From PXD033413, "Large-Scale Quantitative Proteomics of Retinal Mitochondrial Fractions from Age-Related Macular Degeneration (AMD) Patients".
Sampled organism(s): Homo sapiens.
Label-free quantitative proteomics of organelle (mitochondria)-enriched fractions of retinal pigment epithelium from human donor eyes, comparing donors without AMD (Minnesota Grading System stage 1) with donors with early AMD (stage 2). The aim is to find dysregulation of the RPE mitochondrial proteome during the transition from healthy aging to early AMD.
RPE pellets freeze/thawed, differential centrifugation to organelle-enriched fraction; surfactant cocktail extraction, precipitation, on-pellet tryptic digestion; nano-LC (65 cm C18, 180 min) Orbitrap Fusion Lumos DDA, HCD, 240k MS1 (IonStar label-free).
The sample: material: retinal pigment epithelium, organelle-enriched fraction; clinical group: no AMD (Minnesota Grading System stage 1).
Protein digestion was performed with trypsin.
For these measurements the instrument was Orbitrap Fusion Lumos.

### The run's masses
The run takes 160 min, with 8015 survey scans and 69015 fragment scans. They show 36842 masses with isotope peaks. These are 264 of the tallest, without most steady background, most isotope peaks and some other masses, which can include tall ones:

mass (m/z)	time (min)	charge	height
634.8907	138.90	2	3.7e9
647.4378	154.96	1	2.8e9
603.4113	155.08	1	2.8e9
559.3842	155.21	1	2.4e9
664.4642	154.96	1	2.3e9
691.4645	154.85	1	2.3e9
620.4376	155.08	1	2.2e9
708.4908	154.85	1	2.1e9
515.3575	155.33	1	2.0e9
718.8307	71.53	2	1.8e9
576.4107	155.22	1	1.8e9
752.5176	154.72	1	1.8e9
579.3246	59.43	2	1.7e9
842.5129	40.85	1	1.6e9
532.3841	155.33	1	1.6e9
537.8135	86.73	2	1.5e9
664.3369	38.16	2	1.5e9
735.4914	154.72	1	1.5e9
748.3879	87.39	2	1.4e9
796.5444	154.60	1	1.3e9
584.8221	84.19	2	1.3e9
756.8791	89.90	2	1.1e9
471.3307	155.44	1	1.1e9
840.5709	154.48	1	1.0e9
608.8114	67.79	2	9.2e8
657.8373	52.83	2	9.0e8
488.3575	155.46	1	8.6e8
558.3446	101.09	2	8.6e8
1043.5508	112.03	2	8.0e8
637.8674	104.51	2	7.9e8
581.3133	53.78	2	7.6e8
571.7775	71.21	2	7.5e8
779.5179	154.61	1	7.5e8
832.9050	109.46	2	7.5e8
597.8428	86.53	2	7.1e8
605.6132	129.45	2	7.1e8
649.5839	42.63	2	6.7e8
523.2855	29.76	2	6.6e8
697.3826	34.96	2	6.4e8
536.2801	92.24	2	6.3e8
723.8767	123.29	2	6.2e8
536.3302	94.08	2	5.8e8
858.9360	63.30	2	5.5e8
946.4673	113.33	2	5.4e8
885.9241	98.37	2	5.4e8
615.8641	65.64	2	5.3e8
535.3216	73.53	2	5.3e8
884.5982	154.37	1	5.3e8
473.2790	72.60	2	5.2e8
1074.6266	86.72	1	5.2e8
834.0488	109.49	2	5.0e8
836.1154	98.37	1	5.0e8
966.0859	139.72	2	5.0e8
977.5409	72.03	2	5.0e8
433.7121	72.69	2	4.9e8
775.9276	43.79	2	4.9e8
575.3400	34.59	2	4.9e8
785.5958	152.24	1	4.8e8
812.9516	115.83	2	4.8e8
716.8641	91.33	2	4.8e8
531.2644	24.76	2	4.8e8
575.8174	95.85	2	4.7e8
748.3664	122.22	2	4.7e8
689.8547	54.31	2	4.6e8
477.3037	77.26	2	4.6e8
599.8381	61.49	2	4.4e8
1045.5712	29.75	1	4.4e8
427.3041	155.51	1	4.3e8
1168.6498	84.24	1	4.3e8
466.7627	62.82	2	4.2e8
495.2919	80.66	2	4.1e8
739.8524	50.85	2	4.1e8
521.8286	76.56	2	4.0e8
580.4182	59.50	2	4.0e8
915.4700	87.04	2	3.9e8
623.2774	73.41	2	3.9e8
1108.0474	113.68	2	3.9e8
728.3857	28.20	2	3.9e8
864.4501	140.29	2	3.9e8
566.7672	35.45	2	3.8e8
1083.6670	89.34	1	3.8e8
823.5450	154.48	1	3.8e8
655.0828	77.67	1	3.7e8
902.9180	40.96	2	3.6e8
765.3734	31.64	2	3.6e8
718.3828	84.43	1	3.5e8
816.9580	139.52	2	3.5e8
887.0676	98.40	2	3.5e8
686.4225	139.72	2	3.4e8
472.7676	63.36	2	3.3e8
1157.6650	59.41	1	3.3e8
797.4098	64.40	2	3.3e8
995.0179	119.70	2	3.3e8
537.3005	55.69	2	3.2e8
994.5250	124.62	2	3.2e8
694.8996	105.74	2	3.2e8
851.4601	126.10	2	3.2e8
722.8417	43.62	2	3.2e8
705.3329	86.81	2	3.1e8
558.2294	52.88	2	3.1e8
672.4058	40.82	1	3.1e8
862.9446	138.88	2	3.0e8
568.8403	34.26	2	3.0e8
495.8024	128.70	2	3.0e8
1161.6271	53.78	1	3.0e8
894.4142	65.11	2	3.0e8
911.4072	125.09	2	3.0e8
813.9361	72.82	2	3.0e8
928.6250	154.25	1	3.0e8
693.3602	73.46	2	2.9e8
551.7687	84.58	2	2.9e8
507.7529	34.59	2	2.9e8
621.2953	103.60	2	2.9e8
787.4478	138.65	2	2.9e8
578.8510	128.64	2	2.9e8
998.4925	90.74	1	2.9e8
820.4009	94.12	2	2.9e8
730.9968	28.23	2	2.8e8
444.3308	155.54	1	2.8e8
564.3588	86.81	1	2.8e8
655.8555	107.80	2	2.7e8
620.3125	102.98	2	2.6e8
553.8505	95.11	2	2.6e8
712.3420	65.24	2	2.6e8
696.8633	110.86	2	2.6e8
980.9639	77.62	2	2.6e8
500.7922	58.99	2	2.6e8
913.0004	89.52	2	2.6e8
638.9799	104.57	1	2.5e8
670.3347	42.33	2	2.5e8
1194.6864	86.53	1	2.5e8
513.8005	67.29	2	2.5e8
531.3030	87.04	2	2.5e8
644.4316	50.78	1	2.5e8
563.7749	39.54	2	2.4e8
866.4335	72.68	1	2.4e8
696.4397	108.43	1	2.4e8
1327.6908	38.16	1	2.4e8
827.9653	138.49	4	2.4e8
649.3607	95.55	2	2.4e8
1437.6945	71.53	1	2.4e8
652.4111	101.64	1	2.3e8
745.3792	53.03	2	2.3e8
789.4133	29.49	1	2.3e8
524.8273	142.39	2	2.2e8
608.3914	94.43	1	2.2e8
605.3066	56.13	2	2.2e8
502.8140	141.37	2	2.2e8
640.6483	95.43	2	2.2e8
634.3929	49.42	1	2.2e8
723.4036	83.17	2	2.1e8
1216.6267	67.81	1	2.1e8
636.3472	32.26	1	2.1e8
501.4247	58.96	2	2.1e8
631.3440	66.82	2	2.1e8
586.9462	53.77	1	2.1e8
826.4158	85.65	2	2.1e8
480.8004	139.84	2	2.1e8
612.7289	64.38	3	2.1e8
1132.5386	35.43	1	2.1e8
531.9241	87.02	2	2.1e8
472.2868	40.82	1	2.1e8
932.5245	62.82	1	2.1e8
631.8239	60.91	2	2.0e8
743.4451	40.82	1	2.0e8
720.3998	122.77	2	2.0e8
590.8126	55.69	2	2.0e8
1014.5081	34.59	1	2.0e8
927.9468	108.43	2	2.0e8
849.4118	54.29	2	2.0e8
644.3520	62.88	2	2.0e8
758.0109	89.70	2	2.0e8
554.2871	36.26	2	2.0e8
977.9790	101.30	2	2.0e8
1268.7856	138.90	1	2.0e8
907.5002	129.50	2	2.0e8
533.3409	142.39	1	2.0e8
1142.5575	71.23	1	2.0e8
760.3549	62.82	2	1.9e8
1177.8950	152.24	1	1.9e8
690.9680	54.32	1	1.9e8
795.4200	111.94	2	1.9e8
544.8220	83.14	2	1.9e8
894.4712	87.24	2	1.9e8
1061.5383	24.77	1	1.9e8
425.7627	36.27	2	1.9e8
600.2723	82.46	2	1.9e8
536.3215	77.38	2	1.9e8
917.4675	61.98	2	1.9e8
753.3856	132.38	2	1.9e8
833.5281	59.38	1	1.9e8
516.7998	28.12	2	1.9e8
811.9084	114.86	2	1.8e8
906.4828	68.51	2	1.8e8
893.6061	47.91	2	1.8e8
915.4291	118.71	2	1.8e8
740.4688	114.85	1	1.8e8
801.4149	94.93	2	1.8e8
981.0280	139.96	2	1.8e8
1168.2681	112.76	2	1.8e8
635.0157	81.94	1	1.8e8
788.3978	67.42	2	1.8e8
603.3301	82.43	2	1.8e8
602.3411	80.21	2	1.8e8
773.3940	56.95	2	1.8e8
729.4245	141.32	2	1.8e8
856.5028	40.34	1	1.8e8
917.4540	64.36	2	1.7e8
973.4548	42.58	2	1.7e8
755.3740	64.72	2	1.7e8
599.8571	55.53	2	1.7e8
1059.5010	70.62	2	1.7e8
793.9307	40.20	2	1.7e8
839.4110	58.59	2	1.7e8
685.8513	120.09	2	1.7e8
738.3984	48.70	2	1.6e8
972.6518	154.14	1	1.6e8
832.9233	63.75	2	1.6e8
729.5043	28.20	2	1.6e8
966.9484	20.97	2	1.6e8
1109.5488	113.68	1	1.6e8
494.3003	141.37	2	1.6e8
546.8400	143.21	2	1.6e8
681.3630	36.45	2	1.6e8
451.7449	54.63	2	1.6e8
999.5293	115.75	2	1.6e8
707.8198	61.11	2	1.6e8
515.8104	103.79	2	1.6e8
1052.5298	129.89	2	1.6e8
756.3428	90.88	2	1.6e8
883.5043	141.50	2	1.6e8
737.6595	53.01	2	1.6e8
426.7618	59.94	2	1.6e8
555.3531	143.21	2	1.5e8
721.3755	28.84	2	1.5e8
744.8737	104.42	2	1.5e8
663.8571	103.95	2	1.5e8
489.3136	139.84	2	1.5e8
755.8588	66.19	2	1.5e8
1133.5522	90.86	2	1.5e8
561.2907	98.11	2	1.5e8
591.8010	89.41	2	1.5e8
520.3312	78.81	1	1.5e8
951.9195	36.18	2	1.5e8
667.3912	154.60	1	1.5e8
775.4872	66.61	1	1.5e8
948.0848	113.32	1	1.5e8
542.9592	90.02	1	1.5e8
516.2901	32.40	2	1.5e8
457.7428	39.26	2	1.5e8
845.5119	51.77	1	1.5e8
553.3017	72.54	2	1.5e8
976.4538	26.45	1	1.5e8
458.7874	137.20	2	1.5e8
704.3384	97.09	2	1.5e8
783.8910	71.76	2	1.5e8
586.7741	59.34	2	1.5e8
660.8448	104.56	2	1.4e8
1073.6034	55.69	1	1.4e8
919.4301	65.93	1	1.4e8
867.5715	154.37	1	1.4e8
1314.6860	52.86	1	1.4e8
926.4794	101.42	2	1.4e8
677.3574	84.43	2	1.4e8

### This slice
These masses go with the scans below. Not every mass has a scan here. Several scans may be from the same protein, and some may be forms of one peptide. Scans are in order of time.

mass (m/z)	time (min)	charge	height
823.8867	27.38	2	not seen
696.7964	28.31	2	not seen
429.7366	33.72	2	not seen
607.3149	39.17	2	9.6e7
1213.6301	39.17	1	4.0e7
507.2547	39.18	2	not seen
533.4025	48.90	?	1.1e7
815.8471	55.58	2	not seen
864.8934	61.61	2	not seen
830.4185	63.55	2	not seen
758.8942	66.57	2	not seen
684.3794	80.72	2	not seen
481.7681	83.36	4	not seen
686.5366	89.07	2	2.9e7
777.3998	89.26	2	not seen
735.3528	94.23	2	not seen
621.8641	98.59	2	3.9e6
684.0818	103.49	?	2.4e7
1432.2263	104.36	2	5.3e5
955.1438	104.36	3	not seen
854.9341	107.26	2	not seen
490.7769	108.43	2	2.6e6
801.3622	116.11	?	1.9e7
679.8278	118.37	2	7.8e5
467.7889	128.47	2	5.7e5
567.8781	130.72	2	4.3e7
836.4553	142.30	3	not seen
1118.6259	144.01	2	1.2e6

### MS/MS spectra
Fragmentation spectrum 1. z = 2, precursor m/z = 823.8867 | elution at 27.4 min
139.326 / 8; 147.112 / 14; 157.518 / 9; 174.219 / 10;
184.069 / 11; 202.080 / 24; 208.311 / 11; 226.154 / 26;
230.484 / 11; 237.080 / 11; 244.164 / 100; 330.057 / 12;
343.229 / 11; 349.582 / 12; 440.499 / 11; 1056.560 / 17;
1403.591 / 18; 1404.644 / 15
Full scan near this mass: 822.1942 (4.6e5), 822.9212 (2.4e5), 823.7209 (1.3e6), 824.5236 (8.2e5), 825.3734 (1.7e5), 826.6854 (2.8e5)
Ion assignments: 147.112: y1 +K; 244.164: y2 +P; 343.229: y3 +V; 1056.560: y9; 202.080: b2 +NS; 1403.591: b12; 226.154: y2-H2O; 184.069: b2-H2O
Best match: NSEMENENDKIVPK
Chance of being right: 90%

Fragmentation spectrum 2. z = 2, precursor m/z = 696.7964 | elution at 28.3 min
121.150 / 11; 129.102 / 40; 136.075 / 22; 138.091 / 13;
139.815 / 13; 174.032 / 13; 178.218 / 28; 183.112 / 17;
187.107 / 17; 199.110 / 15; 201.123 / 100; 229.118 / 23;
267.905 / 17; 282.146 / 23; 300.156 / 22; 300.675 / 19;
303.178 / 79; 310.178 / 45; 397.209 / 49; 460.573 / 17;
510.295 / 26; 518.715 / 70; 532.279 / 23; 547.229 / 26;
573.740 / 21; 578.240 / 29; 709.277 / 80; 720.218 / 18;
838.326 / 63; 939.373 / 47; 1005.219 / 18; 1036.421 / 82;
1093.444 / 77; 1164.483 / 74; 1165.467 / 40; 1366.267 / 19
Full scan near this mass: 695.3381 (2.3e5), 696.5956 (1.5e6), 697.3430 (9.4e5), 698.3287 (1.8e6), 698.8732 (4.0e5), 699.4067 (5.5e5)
Ion assignments: 303.178: y2 +QR; 578.240: y4 +C[Carbamidomethyl]D; 709.277: y5 +M; 838.326: y6 +E; 939.373: y7 +T; 1036.421: y8 +P; 518.715: y8^2+; 1093.444: y9 +G; 547.229: y9^2+; 1164.483: y10 +A; 229.118: b2 +EV; 300.156: b3 +A; 573.740: y10-H2O^2+; 282.146: b3-H2O; 201.123: a2; 199.110: internal PT
Best match: EVAGPTEMC[Carbamidomethyl]DQR
Chance of being right: 99%

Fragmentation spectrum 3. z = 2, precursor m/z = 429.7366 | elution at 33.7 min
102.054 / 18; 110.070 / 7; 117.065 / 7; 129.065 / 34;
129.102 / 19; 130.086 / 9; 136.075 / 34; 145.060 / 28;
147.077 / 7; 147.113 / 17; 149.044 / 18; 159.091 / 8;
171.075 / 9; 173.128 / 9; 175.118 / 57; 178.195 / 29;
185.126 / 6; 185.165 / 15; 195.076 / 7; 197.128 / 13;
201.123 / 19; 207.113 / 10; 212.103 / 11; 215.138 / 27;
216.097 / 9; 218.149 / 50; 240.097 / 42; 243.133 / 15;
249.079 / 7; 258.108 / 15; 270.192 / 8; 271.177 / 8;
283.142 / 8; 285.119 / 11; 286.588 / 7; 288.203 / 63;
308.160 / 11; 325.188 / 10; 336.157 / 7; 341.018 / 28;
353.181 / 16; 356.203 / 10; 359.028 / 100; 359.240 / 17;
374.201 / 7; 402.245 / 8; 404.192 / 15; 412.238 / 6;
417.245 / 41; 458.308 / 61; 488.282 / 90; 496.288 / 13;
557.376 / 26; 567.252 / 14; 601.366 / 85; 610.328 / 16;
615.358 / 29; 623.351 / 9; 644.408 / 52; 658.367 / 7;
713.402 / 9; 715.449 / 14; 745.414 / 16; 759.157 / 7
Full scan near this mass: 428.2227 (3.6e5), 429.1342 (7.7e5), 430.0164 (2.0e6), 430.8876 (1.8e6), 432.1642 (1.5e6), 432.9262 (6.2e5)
Ion assignments: 175.118: y1 +R; 288.203: y2 +L; 417.245: y3 +E; 488.282: y4 +A; 601.366: y5 +L; 258.108: b2 +EQ; 270.192: y2-H2O; 271.177: y2-NH3; 240.097: b2-H2O; 353.181: b3-H2O; 102.054: a1
Best match: EQLAELR
Chance of being right: 95%
Looks chimeric with: SGASVVAIR [z=2] - 145.060: b2; 216.097: b3; 359.240: y3; 458.308: y4; 557.376: y5; 644.408: y6; 715.449: y7

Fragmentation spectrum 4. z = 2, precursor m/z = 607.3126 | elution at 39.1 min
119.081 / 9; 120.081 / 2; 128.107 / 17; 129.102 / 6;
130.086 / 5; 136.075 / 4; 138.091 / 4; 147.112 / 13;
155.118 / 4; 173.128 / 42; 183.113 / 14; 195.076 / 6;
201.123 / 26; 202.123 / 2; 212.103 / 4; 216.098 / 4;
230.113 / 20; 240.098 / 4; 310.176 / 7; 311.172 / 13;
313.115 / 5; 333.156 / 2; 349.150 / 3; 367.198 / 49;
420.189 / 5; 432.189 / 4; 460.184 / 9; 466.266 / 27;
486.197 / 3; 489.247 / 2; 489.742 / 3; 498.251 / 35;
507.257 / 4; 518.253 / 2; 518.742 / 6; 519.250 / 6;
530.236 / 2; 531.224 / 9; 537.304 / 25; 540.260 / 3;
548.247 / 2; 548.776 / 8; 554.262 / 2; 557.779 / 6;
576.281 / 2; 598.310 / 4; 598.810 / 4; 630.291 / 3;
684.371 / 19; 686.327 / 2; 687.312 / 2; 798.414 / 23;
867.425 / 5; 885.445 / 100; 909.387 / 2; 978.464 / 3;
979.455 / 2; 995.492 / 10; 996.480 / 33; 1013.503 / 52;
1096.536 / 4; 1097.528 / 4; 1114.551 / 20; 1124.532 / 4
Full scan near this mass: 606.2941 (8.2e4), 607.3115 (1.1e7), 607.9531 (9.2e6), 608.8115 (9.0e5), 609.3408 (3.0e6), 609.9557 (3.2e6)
Ion assignments: 147.112: y1 +K; 310.176: y2 +Y; 367.198: y3 +G; 466.266: y4 +V; 537.304: y5 +A; 684.371: y6 +F; 798.414: y7 +N; 885.445: y8 +S; 1013.503: y9 +Q; 507.257: y9^2+; 1114.551: y10 +T; 557.779: y10^2+; 201.123: b2 +VT; 129.102: y1-H2O; 130.086: y1-NH3; 995.492: y9-H2O; 996.480: y9-NH3; 498.251: y9-H2O^2+; 1096.536: y10-H2O; 1097.528: y10-NH3; 548.776: y10-H2O^2+; 183.113: b2-H2O; 311.172: b3-H2O; 173.128: a2; 598.310: prec-H2O^2+; 212.103: internal TQ-H2O; 216.098: internal QS; 230.113: internal TQ; 333.156: internal NFA; 349.150: internal SNF; 420.189: internal SNFA; 120.081: imm. F; 136.075: imm. Y; 598.810: prec-H2O^2+ M+1
Best match: VTQSNFAVGYK
Chance of being right: 99%

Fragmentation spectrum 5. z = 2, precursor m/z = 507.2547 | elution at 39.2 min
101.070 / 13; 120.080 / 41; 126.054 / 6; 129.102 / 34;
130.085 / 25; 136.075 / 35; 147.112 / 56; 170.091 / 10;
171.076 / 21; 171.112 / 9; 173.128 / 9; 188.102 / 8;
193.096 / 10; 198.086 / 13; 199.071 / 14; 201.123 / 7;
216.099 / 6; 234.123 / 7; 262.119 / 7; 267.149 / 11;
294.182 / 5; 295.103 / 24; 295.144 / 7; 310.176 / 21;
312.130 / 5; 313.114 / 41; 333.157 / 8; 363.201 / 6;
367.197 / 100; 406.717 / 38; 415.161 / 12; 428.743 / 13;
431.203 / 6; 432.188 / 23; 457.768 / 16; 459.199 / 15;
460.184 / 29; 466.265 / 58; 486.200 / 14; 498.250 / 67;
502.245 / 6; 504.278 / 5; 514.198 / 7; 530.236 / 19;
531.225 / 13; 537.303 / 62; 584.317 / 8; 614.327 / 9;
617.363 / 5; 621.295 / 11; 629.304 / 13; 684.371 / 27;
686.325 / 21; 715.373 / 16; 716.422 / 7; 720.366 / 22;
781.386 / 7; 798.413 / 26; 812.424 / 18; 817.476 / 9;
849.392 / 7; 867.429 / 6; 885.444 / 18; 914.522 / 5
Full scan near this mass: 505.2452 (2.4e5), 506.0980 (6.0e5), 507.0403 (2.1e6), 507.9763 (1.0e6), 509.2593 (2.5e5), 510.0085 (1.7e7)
Against scan 4, the neutral mass is about 200.12 Da lighter. Recurring here: that scan's y1, y2, y3, y4, y5, y6, y7 and y8.
Ion assignments: 147.112: y1 +K; 310.176: y2 +Y; 367.197: y3 +G; 466.265: y4 +V; 537.303: y5 +A; 684.371: y6 +F; 798.413: y7 +N; 885.444: y8 +S; 216.099: b2 +QS; 129.102: y1-H2O; 130.085: y1-NH3; 781.386: y7-NH3; 867.429: y8-H2O; 198.086: b2-H2O; 199.071: b2-NH3; 312.130: b3-H2O; 313.114: b3-NH3; 459.199: b4-H2O; 460.184: b4-NH3; 530.236: b5-H2O; 629.304: b6-H2O; 686.325: b7-H2O; 849.392: b8-H2O; 101.070: a1; 188.102: a2; 498.250: prec-H2O^2+; 171.112: internal AV; 234.123: internal NF-CO; 262.119: internal NF; 333.157: internal NFA; 120.080: imm. F; 136.075: imm. Y
Best match: QSNFAVGYK
Chance of being right: 99%

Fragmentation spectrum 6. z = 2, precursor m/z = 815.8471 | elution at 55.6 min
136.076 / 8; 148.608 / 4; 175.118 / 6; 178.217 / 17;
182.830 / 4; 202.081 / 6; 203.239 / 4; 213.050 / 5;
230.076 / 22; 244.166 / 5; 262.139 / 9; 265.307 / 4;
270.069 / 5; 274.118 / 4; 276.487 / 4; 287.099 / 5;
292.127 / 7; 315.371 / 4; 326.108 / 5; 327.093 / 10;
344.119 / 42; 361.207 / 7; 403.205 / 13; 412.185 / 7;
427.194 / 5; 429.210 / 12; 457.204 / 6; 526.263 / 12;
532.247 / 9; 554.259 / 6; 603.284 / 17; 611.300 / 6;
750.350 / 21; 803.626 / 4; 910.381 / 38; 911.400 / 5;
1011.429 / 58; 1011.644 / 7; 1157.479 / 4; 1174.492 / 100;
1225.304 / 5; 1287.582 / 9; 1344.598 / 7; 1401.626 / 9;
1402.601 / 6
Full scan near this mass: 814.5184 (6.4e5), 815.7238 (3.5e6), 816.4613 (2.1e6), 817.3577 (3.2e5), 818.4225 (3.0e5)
Ion assignments: 175.118: y1 +R; 403.205: y3 +NN; 532.247: y4 +E; 603.284: y5 +A; 750.350: y6 +F; 910.381: y7 +C[Carbamidomethyl]; 1011.429: y8 +T; 1174.492: y9 +Y; 1287.582: y10 +I; 1344.598: y11 +G; 1401.626: y12 +G; 230.076: b2 +ND; 287.099: b3 +G; 344.119: b4 +G; 457.204: b5 +I; 213.050: b2-NH3; 270.069: b3-NH3; 326.108: b4-H2O; 327.093: b4-NH3; 202.081: a2; 429.210: a5; 136.076: imm. Y
Best match: NDGGIYTC[Carbamidomethyl]FAENNR
Chance of being right: 99%

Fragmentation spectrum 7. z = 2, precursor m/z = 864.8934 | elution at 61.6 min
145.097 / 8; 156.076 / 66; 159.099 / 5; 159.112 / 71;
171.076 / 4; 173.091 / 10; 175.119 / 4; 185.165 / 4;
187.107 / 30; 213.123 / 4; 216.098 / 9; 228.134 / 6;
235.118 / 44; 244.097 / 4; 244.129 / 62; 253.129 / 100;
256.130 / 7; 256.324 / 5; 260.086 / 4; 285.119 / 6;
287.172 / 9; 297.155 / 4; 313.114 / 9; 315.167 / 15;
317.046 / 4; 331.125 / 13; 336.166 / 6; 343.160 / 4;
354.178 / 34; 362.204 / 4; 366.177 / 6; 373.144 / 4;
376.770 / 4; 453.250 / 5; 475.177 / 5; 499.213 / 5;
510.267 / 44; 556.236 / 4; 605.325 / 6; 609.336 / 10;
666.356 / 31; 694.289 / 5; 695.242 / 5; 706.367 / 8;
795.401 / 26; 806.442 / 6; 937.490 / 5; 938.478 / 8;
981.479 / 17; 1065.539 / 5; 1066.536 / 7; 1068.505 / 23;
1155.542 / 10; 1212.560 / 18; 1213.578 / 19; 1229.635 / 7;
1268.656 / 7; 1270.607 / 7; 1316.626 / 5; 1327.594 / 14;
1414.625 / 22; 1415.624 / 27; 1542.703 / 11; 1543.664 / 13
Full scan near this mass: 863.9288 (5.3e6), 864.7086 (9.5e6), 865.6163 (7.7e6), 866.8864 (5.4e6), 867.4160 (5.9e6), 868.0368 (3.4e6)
Ion assignments: 156.076: y1 +H; 253.129: y2 +P; 354.178: y3 +T; 453.250: y4 +V; 510.267: y5 +G; 609.336: y6 +V; 666.356: y7 +G; 795.401: y8 +E; 981.479: y9 +W; 1068.505: y10 +S; 1155.542: y11 +S; 1212.560: y12 +G; 1327.594: y13 +D; 1414.625: y14 +S; 187.107: b2 +SV; 244.129: b3 +G; 315.167: b4 +A; 235.118: y2-H2O; 336.166: y3-H2O; 297.155: b4-H2O; 499.213: b6-H2O; 556.236: b7-H2O; 159.112: a2; 287.172: a4; 216.098: internal GAS; 228.134: internal VGA; 260.086: internal SDG; 331.125: internal GASD; 343.160: internal EGVG; 1415.624: y14 M+1
Best match: SVGASDGSSWEGVGVTPH
Chance of being right: 99%

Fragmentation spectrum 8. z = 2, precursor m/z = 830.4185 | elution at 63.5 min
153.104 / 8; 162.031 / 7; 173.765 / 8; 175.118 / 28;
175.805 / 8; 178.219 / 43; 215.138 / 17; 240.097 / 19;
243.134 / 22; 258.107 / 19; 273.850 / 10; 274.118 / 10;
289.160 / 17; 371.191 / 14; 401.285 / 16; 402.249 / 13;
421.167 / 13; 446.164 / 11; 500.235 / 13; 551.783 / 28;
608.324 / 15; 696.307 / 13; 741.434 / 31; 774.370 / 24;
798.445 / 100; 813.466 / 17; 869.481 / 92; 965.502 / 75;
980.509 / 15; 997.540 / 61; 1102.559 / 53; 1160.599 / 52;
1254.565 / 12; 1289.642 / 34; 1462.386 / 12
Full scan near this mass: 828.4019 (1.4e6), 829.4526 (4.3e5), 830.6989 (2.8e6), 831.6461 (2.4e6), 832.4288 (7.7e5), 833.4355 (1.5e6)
Ion assignments: 175.118: y1 +R; 289.160: y2 +N; 402.249: y3 +L; 798.445: y7; 869.481: y8 +A; 997.540: y9 +Q; 1160.599: y10 +Y; 1289.642: y11 +E; 243.134: b2 +IE; 371.191: b3 +Q; 500.235: b4 +E; 980.509: y9-NH3; 215.138: a2; 240.097: internal EQ-H2O; 258.107: internal EQ; 421.167: internal QEY
Best match: IEQEYQAGPLELNR
Chance of being right: 99%

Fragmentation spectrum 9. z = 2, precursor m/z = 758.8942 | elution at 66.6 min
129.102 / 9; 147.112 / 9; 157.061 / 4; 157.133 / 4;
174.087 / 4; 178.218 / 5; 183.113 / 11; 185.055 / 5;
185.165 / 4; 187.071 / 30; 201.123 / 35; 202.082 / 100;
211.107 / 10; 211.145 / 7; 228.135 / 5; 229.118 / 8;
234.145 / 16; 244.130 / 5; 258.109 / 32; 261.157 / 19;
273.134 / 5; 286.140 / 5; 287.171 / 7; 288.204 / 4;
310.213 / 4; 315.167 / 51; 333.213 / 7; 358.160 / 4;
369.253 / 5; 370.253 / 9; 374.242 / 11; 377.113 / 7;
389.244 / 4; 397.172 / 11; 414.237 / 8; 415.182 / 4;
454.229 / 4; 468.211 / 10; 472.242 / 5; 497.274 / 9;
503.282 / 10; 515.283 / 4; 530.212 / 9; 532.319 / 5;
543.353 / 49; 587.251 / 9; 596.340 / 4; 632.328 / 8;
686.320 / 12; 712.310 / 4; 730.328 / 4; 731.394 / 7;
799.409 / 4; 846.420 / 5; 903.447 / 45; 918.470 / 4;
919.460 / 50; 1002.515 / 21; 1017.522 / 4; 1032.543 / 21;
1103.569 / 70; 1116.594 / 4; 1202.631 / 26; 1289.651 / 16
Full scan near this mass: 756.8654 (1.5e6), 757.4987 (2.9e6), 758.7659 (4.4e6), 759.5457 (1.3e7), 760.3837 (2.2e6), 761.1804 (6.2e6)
Ion assignments: 147.112: y1 +K; 261.157: y2 +N; 374.242: y3 +I; 503.282: y4 +E; 632.328: y5 +E; 731.394: y6 +V; 846.420: y7 +D; 903.447: y8 +G; 1002.515: y9 +V; 1103.569: y10 +T; 1202.631: y11 +V; 202.082: b2 +SN; 315.167: b3 +I; 414.237: b4 +V; 515.283: b5 +T; 129.102: y1-H2O; 244.130: y2-NH3; 185.055: b2-NH3; 497.274: b5-H2O; 596.340: b6-H2O; 174.087: a2; 287.171: a3; 183.113: internal VT-H2O; 201.123: internal VT; 228.135: internal NI; 358.160: internal VEE
Best match: SNIVTVGDVEEINK
Chance of being right: 99%
Looks chimeric with: EVGEAIC[Carbamidomethyl]TDPLVSK [z=2] - 229.118: b2; 234.145: y2; 286.140: b3; 333.213: y3; 415.182: b4; 543.353: y5; 919.460: y8; 1032.543: y9; 1289.651: y12

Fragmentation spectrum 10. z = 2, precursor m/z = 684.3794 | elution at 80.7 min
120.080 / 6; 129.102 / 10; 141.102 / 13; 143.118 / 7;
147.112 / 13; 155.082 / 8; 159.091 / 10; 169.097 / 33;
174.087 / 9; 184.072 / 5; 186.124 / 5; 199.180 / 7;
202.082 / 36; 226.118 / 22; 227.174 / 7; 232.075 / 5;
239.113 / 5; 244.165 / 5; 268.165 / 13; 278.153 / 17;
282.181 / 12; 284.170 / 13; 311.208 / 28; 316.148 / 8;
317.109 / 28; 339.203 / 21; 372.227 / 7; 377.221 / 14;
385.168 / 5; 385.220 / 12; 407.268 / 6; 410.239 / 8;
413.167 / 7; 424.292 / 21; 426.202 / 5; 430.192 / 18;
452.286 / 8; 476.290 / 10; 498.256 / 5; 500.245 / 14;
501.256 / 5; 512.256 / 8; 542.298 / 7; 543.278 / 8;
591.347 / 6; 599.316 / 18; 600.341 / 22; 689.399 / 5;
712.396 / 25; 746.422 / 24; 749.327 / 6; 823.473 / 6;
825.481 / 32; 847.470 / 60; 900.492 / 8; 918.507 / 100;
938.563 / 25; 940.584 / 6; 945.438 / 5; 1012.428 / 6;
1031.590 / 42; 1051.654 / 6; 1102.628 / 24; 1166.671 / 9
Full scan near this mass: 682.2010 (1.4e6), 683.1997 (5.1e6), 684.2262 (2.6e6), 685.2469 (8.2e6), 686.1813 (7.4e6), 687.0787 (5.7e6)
Ion assignments: 147.112: y1 +K; 284.170: y2 +H; 385.220: y3 +T; 500.245: y4 +D; 599.316: y5 +V; 712.396: y6 +L; 825.481: y7 +L; 938.563: y8 +L; 1051.654: y9 +L; 1166.671: y10 +D; 202.082: b2 +NS; 317.109: b3 +D; 430.192: b4 +L; 543.278: b5 +L; 129.102: y1-H2O; 184.072: b2-H2O; 413.167: b4-NH3; 174.087: a2; 316.148: internal SDL
Best match: NSDLLLLVDTHK
Chance of being right: 99%

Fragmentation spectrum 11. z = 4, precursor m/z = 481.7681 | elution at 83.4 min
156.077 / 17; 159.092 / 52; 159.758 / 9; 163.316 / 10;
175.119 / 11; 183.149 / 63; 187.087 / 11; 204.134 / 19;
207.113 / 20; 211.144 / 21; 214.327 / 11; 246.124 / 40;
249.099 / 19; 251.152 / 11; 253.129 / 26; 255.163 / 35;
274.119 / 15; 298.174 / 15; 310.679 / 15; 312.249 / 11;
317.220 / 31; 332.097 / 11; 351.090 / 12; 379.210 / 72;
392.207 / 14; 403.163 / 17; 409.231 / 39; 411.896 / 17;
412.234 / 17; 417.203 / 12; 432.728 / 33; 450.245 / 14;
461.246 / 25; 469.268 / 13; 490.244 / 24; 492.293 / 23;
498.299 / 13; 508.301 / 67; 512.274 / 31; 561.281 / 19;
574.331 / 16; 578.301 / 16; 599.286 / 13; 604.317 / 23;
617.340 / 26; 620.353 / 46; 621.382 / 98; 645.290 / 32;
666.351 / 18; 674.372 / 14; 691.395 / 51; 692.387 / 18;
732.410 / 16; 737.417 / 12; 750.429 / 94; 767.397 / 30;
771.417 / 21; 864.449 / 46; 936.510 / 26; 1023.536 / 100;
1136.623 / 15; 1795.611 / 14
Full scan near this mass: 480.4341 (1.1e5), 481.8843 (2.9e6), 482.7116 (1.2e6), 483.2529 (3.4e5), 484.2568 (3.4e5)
Ion assignments: 156.077: y1 +H; 253.129: y2 +P; 409.231: y3 +R; 508.301: y4 +V; 621.382: y5 +L; 750.429: y6 +E; 936.510: y7 +W; 1023.536: y8 +S; 512.274: y8^2+; 1136.623: y9 +L; 617.340: y10^2+ +P; 411.896: y10^3+; 379.210: b3 +LQH; 492.293: b4 +I; 620.353: b5 +Q; 310.679: b5^2+; 691.395: b6 +A; 392.207: y3-NH3; 732.410: y6-H2O; 674.372: b6-NH3; 771.417: b7-NH3; 183.149: internal PL-CO; 211.144: internal PL; 246.124: internal SW-CO; 251.152: internal HI; 274.119: internal SW; 298.174: internal PLS; 403.163: internal SWE; 450.245: internal HIQA; 159.092: imm. W; 412.234: y10^3+ M+1
Best match: LQHIQAPLSWELVRPH
Chance of being right: 99%

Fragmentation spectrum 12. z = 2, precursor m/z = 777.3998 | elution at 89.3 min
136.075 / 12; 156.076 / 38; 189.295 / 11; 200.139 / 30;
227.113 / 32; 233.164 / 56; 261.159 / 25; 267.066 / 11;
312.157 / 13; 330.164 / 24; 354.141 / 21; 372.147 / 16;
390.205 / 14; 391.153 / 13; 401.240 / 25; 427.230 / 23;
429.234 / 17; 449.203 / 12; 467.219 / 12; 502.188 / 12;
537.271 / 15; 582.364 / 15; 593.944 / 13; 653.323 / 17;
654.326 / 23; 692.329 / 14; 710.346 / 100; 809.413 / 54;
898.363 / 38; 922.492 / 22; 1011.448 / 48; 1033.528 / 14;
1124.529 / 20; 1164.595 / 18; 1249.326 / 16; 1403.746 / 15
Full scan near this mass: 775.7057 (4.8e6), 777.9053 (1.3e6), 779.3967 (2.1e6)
Ion assignments: 156.076: y1 +H; 227.113: y2 +A; 427.230: y4 +SI; 653.323: y6 +PE; 710.346: y7 +G; 809.413: y8 +V; 922.492: y9 +L; 1164.595: y11 +NQ; 261.159: b2 +LF; 390.205: b3 +E; 692.329: y7-H2O; 1033.528: y10-NH3; 233.164: a2; 312.157: internal ESI-H2O; 330.164: internal ESI; 354.141: internal ENQ-H2O; 372.147: internal ENQ
Best match: LFENQLVGPESIAH
Chance of being right: 99%

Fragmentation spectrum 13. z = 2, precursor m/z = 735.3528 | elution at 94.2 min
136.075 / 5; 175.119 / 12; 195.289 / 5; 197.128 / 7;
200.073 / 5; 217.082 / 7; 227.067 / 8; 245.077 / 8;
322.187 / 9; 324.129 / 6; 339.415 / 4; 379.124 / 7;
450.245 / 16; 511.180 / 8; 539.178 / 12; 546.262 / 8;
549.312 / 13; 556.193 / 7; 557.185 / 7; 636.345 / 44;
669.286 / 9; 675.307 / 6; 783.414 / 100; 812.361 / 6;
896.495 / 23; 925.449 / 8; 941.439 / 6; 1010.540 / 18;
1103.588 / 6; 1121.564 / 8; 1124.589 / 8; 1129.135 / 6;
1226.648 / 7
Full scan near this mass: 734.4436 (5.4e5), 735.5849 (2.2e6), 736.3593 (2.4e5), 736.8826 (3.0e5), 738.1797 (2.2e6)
Ion assignments: 175.119: y1 +R; 322.187: y2 +F; 450.245: y3 +Q; 549.312: y4 +V; 636.345: y5 +S; 783.414: y6 +F; 896.495: y7 +L; 1010.540: y8 +N; 1124.589: y9 +N; 245.077: b2 +ED; 227.067: b2-H2O; 556.193: b5-H2O; 557.185: b5-NH3; 669.286: b6-H2O; 217.082: a2
Best match: EDTNNLFSVQFR
Chance of being right: 99%

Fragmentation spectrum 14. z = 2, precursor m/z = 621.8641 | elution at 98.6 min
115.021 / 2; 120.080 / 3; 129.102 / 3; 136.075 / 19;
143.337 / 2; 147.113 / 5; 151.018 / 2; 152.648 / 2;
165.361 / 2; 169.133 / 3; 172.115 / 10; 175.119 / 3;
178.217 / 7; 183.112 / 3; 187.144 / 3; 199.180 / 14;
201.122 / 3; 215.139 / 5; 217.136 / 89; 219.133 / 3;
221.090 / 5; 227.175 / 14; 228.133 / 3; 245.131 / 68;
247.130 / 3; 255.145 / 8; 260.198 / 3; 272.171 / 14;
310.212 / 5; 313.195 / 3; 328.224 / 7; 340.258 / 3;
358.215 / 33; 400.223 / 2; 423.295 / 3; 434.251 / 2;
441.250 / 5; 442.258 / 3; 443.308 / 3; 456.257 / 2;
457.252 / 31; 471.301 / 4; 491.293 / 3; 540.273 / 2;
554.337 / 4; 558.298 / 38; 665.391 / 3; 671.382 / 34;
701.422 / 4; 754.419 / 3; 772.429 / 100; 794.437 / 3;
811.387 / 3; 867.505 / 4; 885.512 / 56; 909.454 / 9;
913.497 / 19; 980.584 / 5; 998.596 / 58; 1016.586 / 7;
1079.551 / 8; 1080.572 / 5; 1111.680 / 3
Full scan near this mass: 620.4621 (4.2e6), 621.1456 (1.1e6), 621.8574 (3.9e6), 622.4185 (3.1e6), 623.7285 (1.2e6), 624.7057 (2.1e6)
Ion assignments: 175.119: y1 +R; 272.171: y2 +P; 457.252: y4 +GQ; 558.298: y5 +T; 671.382: y6 +L; 772.429: y7 +T; 885.512: y8 +L; 998.596: y9 +L; 1111.680: y10 +I; 245.131: b2 +MI; 358.215: b3 +L; 471.301: b4 +L; 255.145: y2-NH3; 754.419: y7-H2O; 867.505: y8-H2O; 434.251: y8-H2O^2+; 980.584: y9-H2O; 491.293: y9-NH3^2+; 554.337: b5-H2O; 217.136: a2; 443.308: a4; 187.144: internal LT-CO; 199.180: internal IL-CO; 215.139: internal LT; 227.175: internal IL; 310.212: internal LLT-H2O; 328.224: internal LLT; 340.258: internal ILL
Best match: MILLTLTGQPR
Chance of being right: 99%

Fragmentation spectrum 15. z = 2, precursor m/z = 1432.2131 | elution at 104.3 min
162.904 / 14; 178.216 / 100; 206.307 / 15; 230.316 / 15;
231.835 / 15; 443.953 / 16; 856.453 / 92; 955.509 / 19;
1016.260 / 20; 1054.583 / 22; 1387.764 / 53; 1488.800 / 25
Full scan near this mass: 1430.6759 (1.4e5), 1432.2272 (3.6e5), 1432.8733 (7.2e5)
Ion assignments: 856.453: y8; 955.509: y9 +V; 1054.583: y10 +V; 1387.764: y13 +PHV; 1488.800: y14 +T
Best match: SVGASDGSSWEGVGVTPHVVVPAEEALAR
Chance of being right: 60%

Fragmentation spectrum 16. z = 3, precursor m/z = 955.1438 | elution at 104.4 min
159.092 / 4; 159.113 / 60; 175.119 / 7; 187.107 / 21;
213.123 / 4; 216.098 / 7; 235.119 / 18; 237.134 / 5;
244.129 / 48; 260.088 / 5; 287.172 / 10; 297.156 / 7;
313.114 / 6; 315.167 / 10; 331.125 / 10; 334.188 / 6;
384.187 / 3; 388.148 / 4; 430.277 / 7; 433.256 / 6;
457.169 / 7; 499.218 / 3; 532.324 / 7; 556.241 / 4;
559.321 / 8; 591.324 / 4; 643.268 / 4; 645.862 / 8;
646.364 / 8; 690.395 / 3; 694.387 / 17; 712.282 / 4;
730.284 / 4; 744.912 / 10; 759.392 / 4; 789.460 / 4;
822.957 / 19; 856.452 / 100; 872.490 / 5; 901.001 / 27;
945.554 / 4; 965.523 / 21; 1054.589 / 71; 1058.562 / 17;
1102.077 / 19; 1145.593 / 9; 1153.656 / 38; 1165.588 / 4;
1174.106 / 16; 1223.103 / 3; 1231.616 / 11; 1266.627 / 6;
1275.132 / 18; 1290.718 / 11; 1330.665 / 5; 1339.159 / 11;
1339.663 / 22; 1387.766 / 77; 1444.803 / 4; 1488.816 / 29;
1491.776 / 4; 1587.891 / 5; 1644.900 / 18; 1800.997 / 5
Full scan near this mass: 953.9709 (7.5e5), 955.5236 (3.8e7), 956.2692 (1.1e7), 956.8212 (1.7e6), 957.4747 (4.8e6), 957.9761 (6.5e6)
Compared with scan 7, the neutral mass is about 1134.64 Da heavier. Recurring here: scan 7's b2, b3 and b4. Shifted by that mass: scan 7's y1 to 1290.718 (y12 here), y2 to 1387.766 (y13 here), y3 to 1488.816 (y14 here), y4 to 1587.891 (y15 here), y5 to 1644.900 (y16 here).
Ion assignments: 175.119: y1 +R; 430.277: y4 +ALA; 559.321: y5 +E; 759.392: y7 +AE; 856.452: y8 +P; 1054.589: y10 +VV; 1153.656: y11 +V; 1290.718: y12 +H; 645.862: y12^2+; 1387.766: y13 +P; 694.387: y13^2+; 1488.816: y14 +T; 744.912: y14^2+; 1587.891: y15 +V; 1644.900: y16 +G; 822.957: y16^2+; 872.490: y17^2+ +V; 1800.997: y18 +G; 901.001: y18^2+; 965.523: y19^2+ +E; 1058.562: y20^2+ +W; 1102.077: y21^2+ +S; 1145.593: y22^2+ +S; 1174.106: y23^2+ +G; 1231.616: y24^2+ +D; 1275.132: y25^2+ +S; 1339.159: y27^2+ +GA; 187.107: b2 +SV; 244.129: b3 +G; 315.167: b4 +A; 1165.588: y23-NH3^2+; 1223.103: y24-NH3^2+; 1266.627: y25-NH3^2+; 297.156: b4-H2O; 384.187: b5-H2O; 499.218: b6-H2O; 556.241: b7-H2O; 643.268: b8-H2O; 159.113: a2; 287.172: a4; 216.098: internal GAS; 235.119: internal PH; 237.134: internal HV; 260.088: internal SDG; 331.125: internal GASD; 334.188: internal PHV; 433.256: internal PHVV; 532.324: internal PHVVV; 159.092: imm. W; 646.364: y12^2+ M+1; 1339.663: y27^2+ M+1
Best match: SVGASDGSSWEGVGVTPHVVVPAEEALAR
Chance of being right: 99%

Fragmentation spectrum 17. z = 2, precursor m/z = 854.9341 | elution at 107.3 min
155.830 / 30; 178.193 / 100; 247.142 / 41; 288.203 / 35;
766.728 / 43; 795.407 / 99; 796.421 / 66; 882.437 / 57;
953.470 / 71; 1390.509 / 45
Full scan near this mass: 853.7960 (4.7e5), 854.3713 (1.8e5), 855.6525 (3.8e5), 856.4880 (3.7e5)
Ion assignments: 795.407: y9; 882.437: y10 +S; 953.470: y11 +A
Best match: WLDDLLASPPPSGGGAR
Chance of being right: 60%

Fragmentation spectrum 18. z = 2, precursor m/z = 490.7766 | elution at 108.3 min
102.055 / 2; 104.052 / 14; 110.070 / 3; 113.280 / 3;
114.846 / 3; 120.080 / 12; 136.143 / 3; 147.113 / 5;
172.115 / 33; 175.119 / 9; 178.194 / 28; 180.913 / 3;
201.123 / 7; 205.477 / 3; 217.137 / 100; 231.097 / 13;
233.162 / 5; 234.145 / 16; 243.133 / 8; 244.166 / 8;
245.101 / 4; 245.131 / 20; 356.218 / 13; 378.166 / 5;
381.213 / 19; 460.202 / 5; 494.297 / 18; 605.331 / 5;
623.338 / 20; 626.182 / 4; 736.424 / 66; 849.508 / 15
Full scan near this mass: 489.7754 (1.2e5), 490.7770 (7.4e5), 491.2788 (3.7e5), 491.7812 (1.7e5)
Ion assignments: 147.113: y1 +K; 234.145: y2 +S; 381.213: y3 +F; 494.297: y4 +L; 623.338: y5 +E; 736.424: y6 +L; 849.508: y7 +I; 245.131: b2 +MI; 605.331: y5-H2O; 217.137: a2; 243.133: internal LE; 356.218: internal ILE; 102.055: imm. E; 104.052: imm. M; 120.080: imm. F
Best match: MILELFSK
Chance of being right: 99%

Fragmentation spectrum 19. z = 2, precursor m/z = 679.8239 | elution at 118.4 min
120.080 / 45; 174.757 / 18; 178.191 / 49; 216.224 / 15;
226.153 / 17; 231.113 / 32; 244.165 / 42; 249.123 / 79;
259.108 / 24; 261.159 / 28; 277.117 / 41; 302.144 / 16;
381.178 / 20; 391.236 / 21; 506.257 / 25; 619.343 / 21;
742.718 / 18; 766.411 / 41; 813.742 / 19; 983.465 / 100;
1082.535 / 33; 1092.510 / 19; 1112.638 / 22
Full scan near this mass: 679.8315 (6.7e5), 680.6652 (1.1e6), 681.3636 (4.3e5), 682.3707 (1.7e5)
Ion assignments: 244.165: y2 +PK; 391.236: y3 +F; 506.257: y4 +D; 619.343: y5 +I; 766.411: y6 +F; 983.465: y8 +GC[Carbamidomethyl]; 1082.535: y9 +V; 277.117: b2 +EF; 226.153: y2-H2O; 259.108: b2-H2O; 249.123: a2; 261.159: internal FI; 120.080: imm. F
Best match: EFVGC[Carbamidomethyl]FIDFPK
Chance of being right: 99%

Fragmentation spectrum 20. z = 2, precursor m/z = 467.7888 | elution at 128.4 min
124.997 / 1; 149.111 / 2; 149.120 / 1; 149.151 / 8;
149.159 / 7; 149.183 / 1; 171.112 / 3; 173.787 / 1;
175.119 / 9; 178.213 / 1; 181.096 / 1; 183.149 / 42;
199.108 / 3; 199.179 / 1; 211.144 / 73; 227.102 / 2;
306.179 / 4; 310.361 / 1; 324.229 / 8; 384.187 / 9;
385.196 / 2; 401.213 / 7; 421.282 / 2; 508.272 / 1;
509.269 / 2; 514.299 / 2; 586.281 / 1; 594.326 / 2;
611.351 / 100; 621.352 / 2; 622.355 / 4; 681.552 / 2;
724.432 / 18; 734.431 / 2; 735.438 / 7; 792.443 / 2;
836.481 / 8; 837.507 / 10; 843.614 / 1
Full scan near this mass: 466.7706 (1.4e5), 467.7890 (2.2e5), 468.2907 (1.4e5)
Ion assignments: 175.119: y1 +R; 401.213: y3 +PE; 514.299: y4 +I; 611.351: y5 +P; 306.179: y5^2+; 724.432: y6 +I; 211.144: b2 +PL; 324.229: b3 +I; 421.282: b4 +P; 384.187: y3-NH3; 594.326: y5-NH3; 183.149: a2; 199.108: internal PE-CO; 227.102: internal PE
Best match: PLIPIPER
Chance of being right: 99%

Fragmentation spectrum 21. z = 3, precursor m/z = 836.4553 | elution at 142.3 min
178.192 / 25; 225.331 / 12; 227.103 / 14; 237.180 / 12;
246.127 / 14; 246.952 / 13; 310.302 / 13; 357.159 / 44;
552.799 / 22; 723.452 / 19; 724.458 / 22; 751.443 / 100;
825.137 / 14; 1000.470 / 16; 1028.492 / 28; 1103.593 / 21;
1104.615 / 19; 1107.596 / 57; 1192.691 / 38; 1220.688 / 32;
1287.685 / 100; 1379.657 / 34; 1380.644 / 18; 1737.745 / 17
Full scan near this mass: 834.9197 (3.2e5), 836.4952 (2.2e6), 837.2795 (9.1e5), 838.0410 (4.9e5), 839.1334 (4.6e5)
Ion assignments: 1103.593: y9; 1287.685: y11 +PS; 751.443: b7; 1107.596: b10 +PMQ; 1220.688: b11 +I; 723.452: a7; 1192.691: a11; 227.103: internal PE; 357.159: internal PMQ
Best match: DRIPGIVPMQIPSPEVFEELIK
Chance of being right: 60%

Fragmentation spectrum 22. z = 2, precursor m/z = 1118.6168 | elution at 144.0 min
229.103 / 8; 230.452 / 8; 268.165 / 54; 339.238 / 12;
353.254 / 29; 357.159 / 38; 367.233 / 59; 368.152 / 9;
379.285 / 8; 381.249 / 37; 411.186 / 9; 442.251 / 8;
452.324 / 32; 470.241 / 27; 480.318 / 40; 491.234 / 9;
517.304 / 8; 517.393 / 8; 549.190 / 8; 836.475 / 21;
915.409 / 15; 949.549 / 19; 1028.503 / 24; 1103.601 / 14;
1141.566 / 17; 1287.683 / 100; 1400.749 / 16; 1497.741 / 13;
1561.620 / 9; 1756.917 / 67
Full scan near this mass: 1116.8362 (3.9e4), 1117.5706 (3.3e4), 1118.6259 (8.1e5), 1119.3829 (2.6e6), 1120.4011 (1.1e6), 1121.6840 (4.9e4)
Ion assignments: 1103.601: y9; 1287.683: y11 +PS; 1756.917: y15; 268.165: b3 +IPG; 381.249: b4 +I; 480.318: b5 +V; 836.475: b8 +PMQ; 949.549: b9 +I; 353.254: a4; 452.324: a5; 357.159: internal PMQ; 367.233: internal PGIV; 411.186: internal PSPE; 470.241: internal PMQI
Best match: IPGIVPMQIPSPEVFEELIK
Chance of being right: 90%

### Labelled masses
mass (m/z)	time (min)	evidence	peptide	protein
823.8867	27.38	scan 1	NSEMENENDKIVPK	APPL2
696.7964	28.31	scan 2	EVAGPTEMC[Carbamidomethyl]DQR	UTRN
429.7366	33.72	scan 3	EQLAELR	GOLM2
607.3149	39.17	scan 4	VTQSNFAVGYK	VDAC1
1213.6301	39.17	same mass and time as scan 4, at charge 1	VTQSNFAVGYK	VDAC1
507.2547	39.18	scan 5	QSNFAVGYK	VDAC1
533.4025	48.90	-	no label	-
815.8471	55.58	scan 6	NDGGIYTC[Carbamidomethyl]FAENNR	CNTN1
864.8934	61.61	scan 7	SVGASDGSSWEGVGVTPH	RBP3
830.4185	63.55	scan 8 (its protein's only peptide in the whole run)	IEQEYQAGPLELNR	MAN2B2 (rests on one peptide)
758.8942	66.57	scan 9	SNIVTVGDVEEINK	UTRN
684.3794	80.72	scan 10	NSDLLLLVDTHK	GOLM2
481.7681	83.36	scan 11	LQHIQAPLSWELVRPH	TMT1A
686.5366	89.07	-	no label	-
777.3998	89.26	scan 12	LFENQLVGPESIAH	APMAP
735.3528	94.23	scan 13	EDTNNLFSVQFR	PITRM1
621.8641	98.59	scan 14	MILLTLTGQPR	MT-ND5
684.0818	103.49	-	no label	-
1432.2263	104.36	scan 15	SVGASDGSSWEGVGVTPHVVVPAEEALAR (uncertain)	RBP3, if the peptide is right
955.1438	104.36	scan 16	SVGASDGSSWEGVGVTPHVVVPAEEALAR	RBP3
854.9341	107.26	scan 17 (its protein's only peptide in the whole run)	WLDDLLASPPPSGGGAR (uncertain)	TNKS1BP1, if the peptide is right (rests on one peptide)
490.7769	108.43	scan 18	MILELFSK	GSTO1
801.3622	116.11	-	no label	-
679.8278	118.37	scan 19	EFVGC[Carbamidomethyl]FIDFPK	ECI2
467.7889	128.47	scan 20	PLIPIPER	CNTN1
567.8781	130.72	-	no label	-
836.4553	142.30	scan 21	DRIPGIVPMQIPSPEVFEELIK (uncertain)	RBP3, if the peptide is right
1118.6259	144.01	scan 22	IPGIVPMQIPSPEVFEELIK	RBP3

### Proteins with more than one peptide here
- Scans 2 and 9: 2 peptides of Utrophin (UTRN, P46939). These scans cover residues 2251-2264 and 2978-2989 of its 3433 residues.
- Scans 3 and 10: 2 peptides of Protein GOLM2 (GOLM2, Q6P4E1). These scans cover residues 67-78 and 128-134 of its 436 residues.
- Scans 4 and 5: 2 peptides of Non-selective voltage-gated ion channel VDAC1 (VDAC1, P21796). These scans cover residues 164-174 of its 283 residues.
- Scans 6 and 20: 2 peptides of Contactin-1 (CNTN1, Q12860). These scans cover residues 228-235 and 477-490 of its 1018 residues.
- Scans 7, 16 and 22: 3 peptides of Retinol-binding protein 3 (RBP3, P10745). These scans cover residues 1011-1030 and 1197-1225 of its 1247 residues. Scans 15 and 21 may belong here too.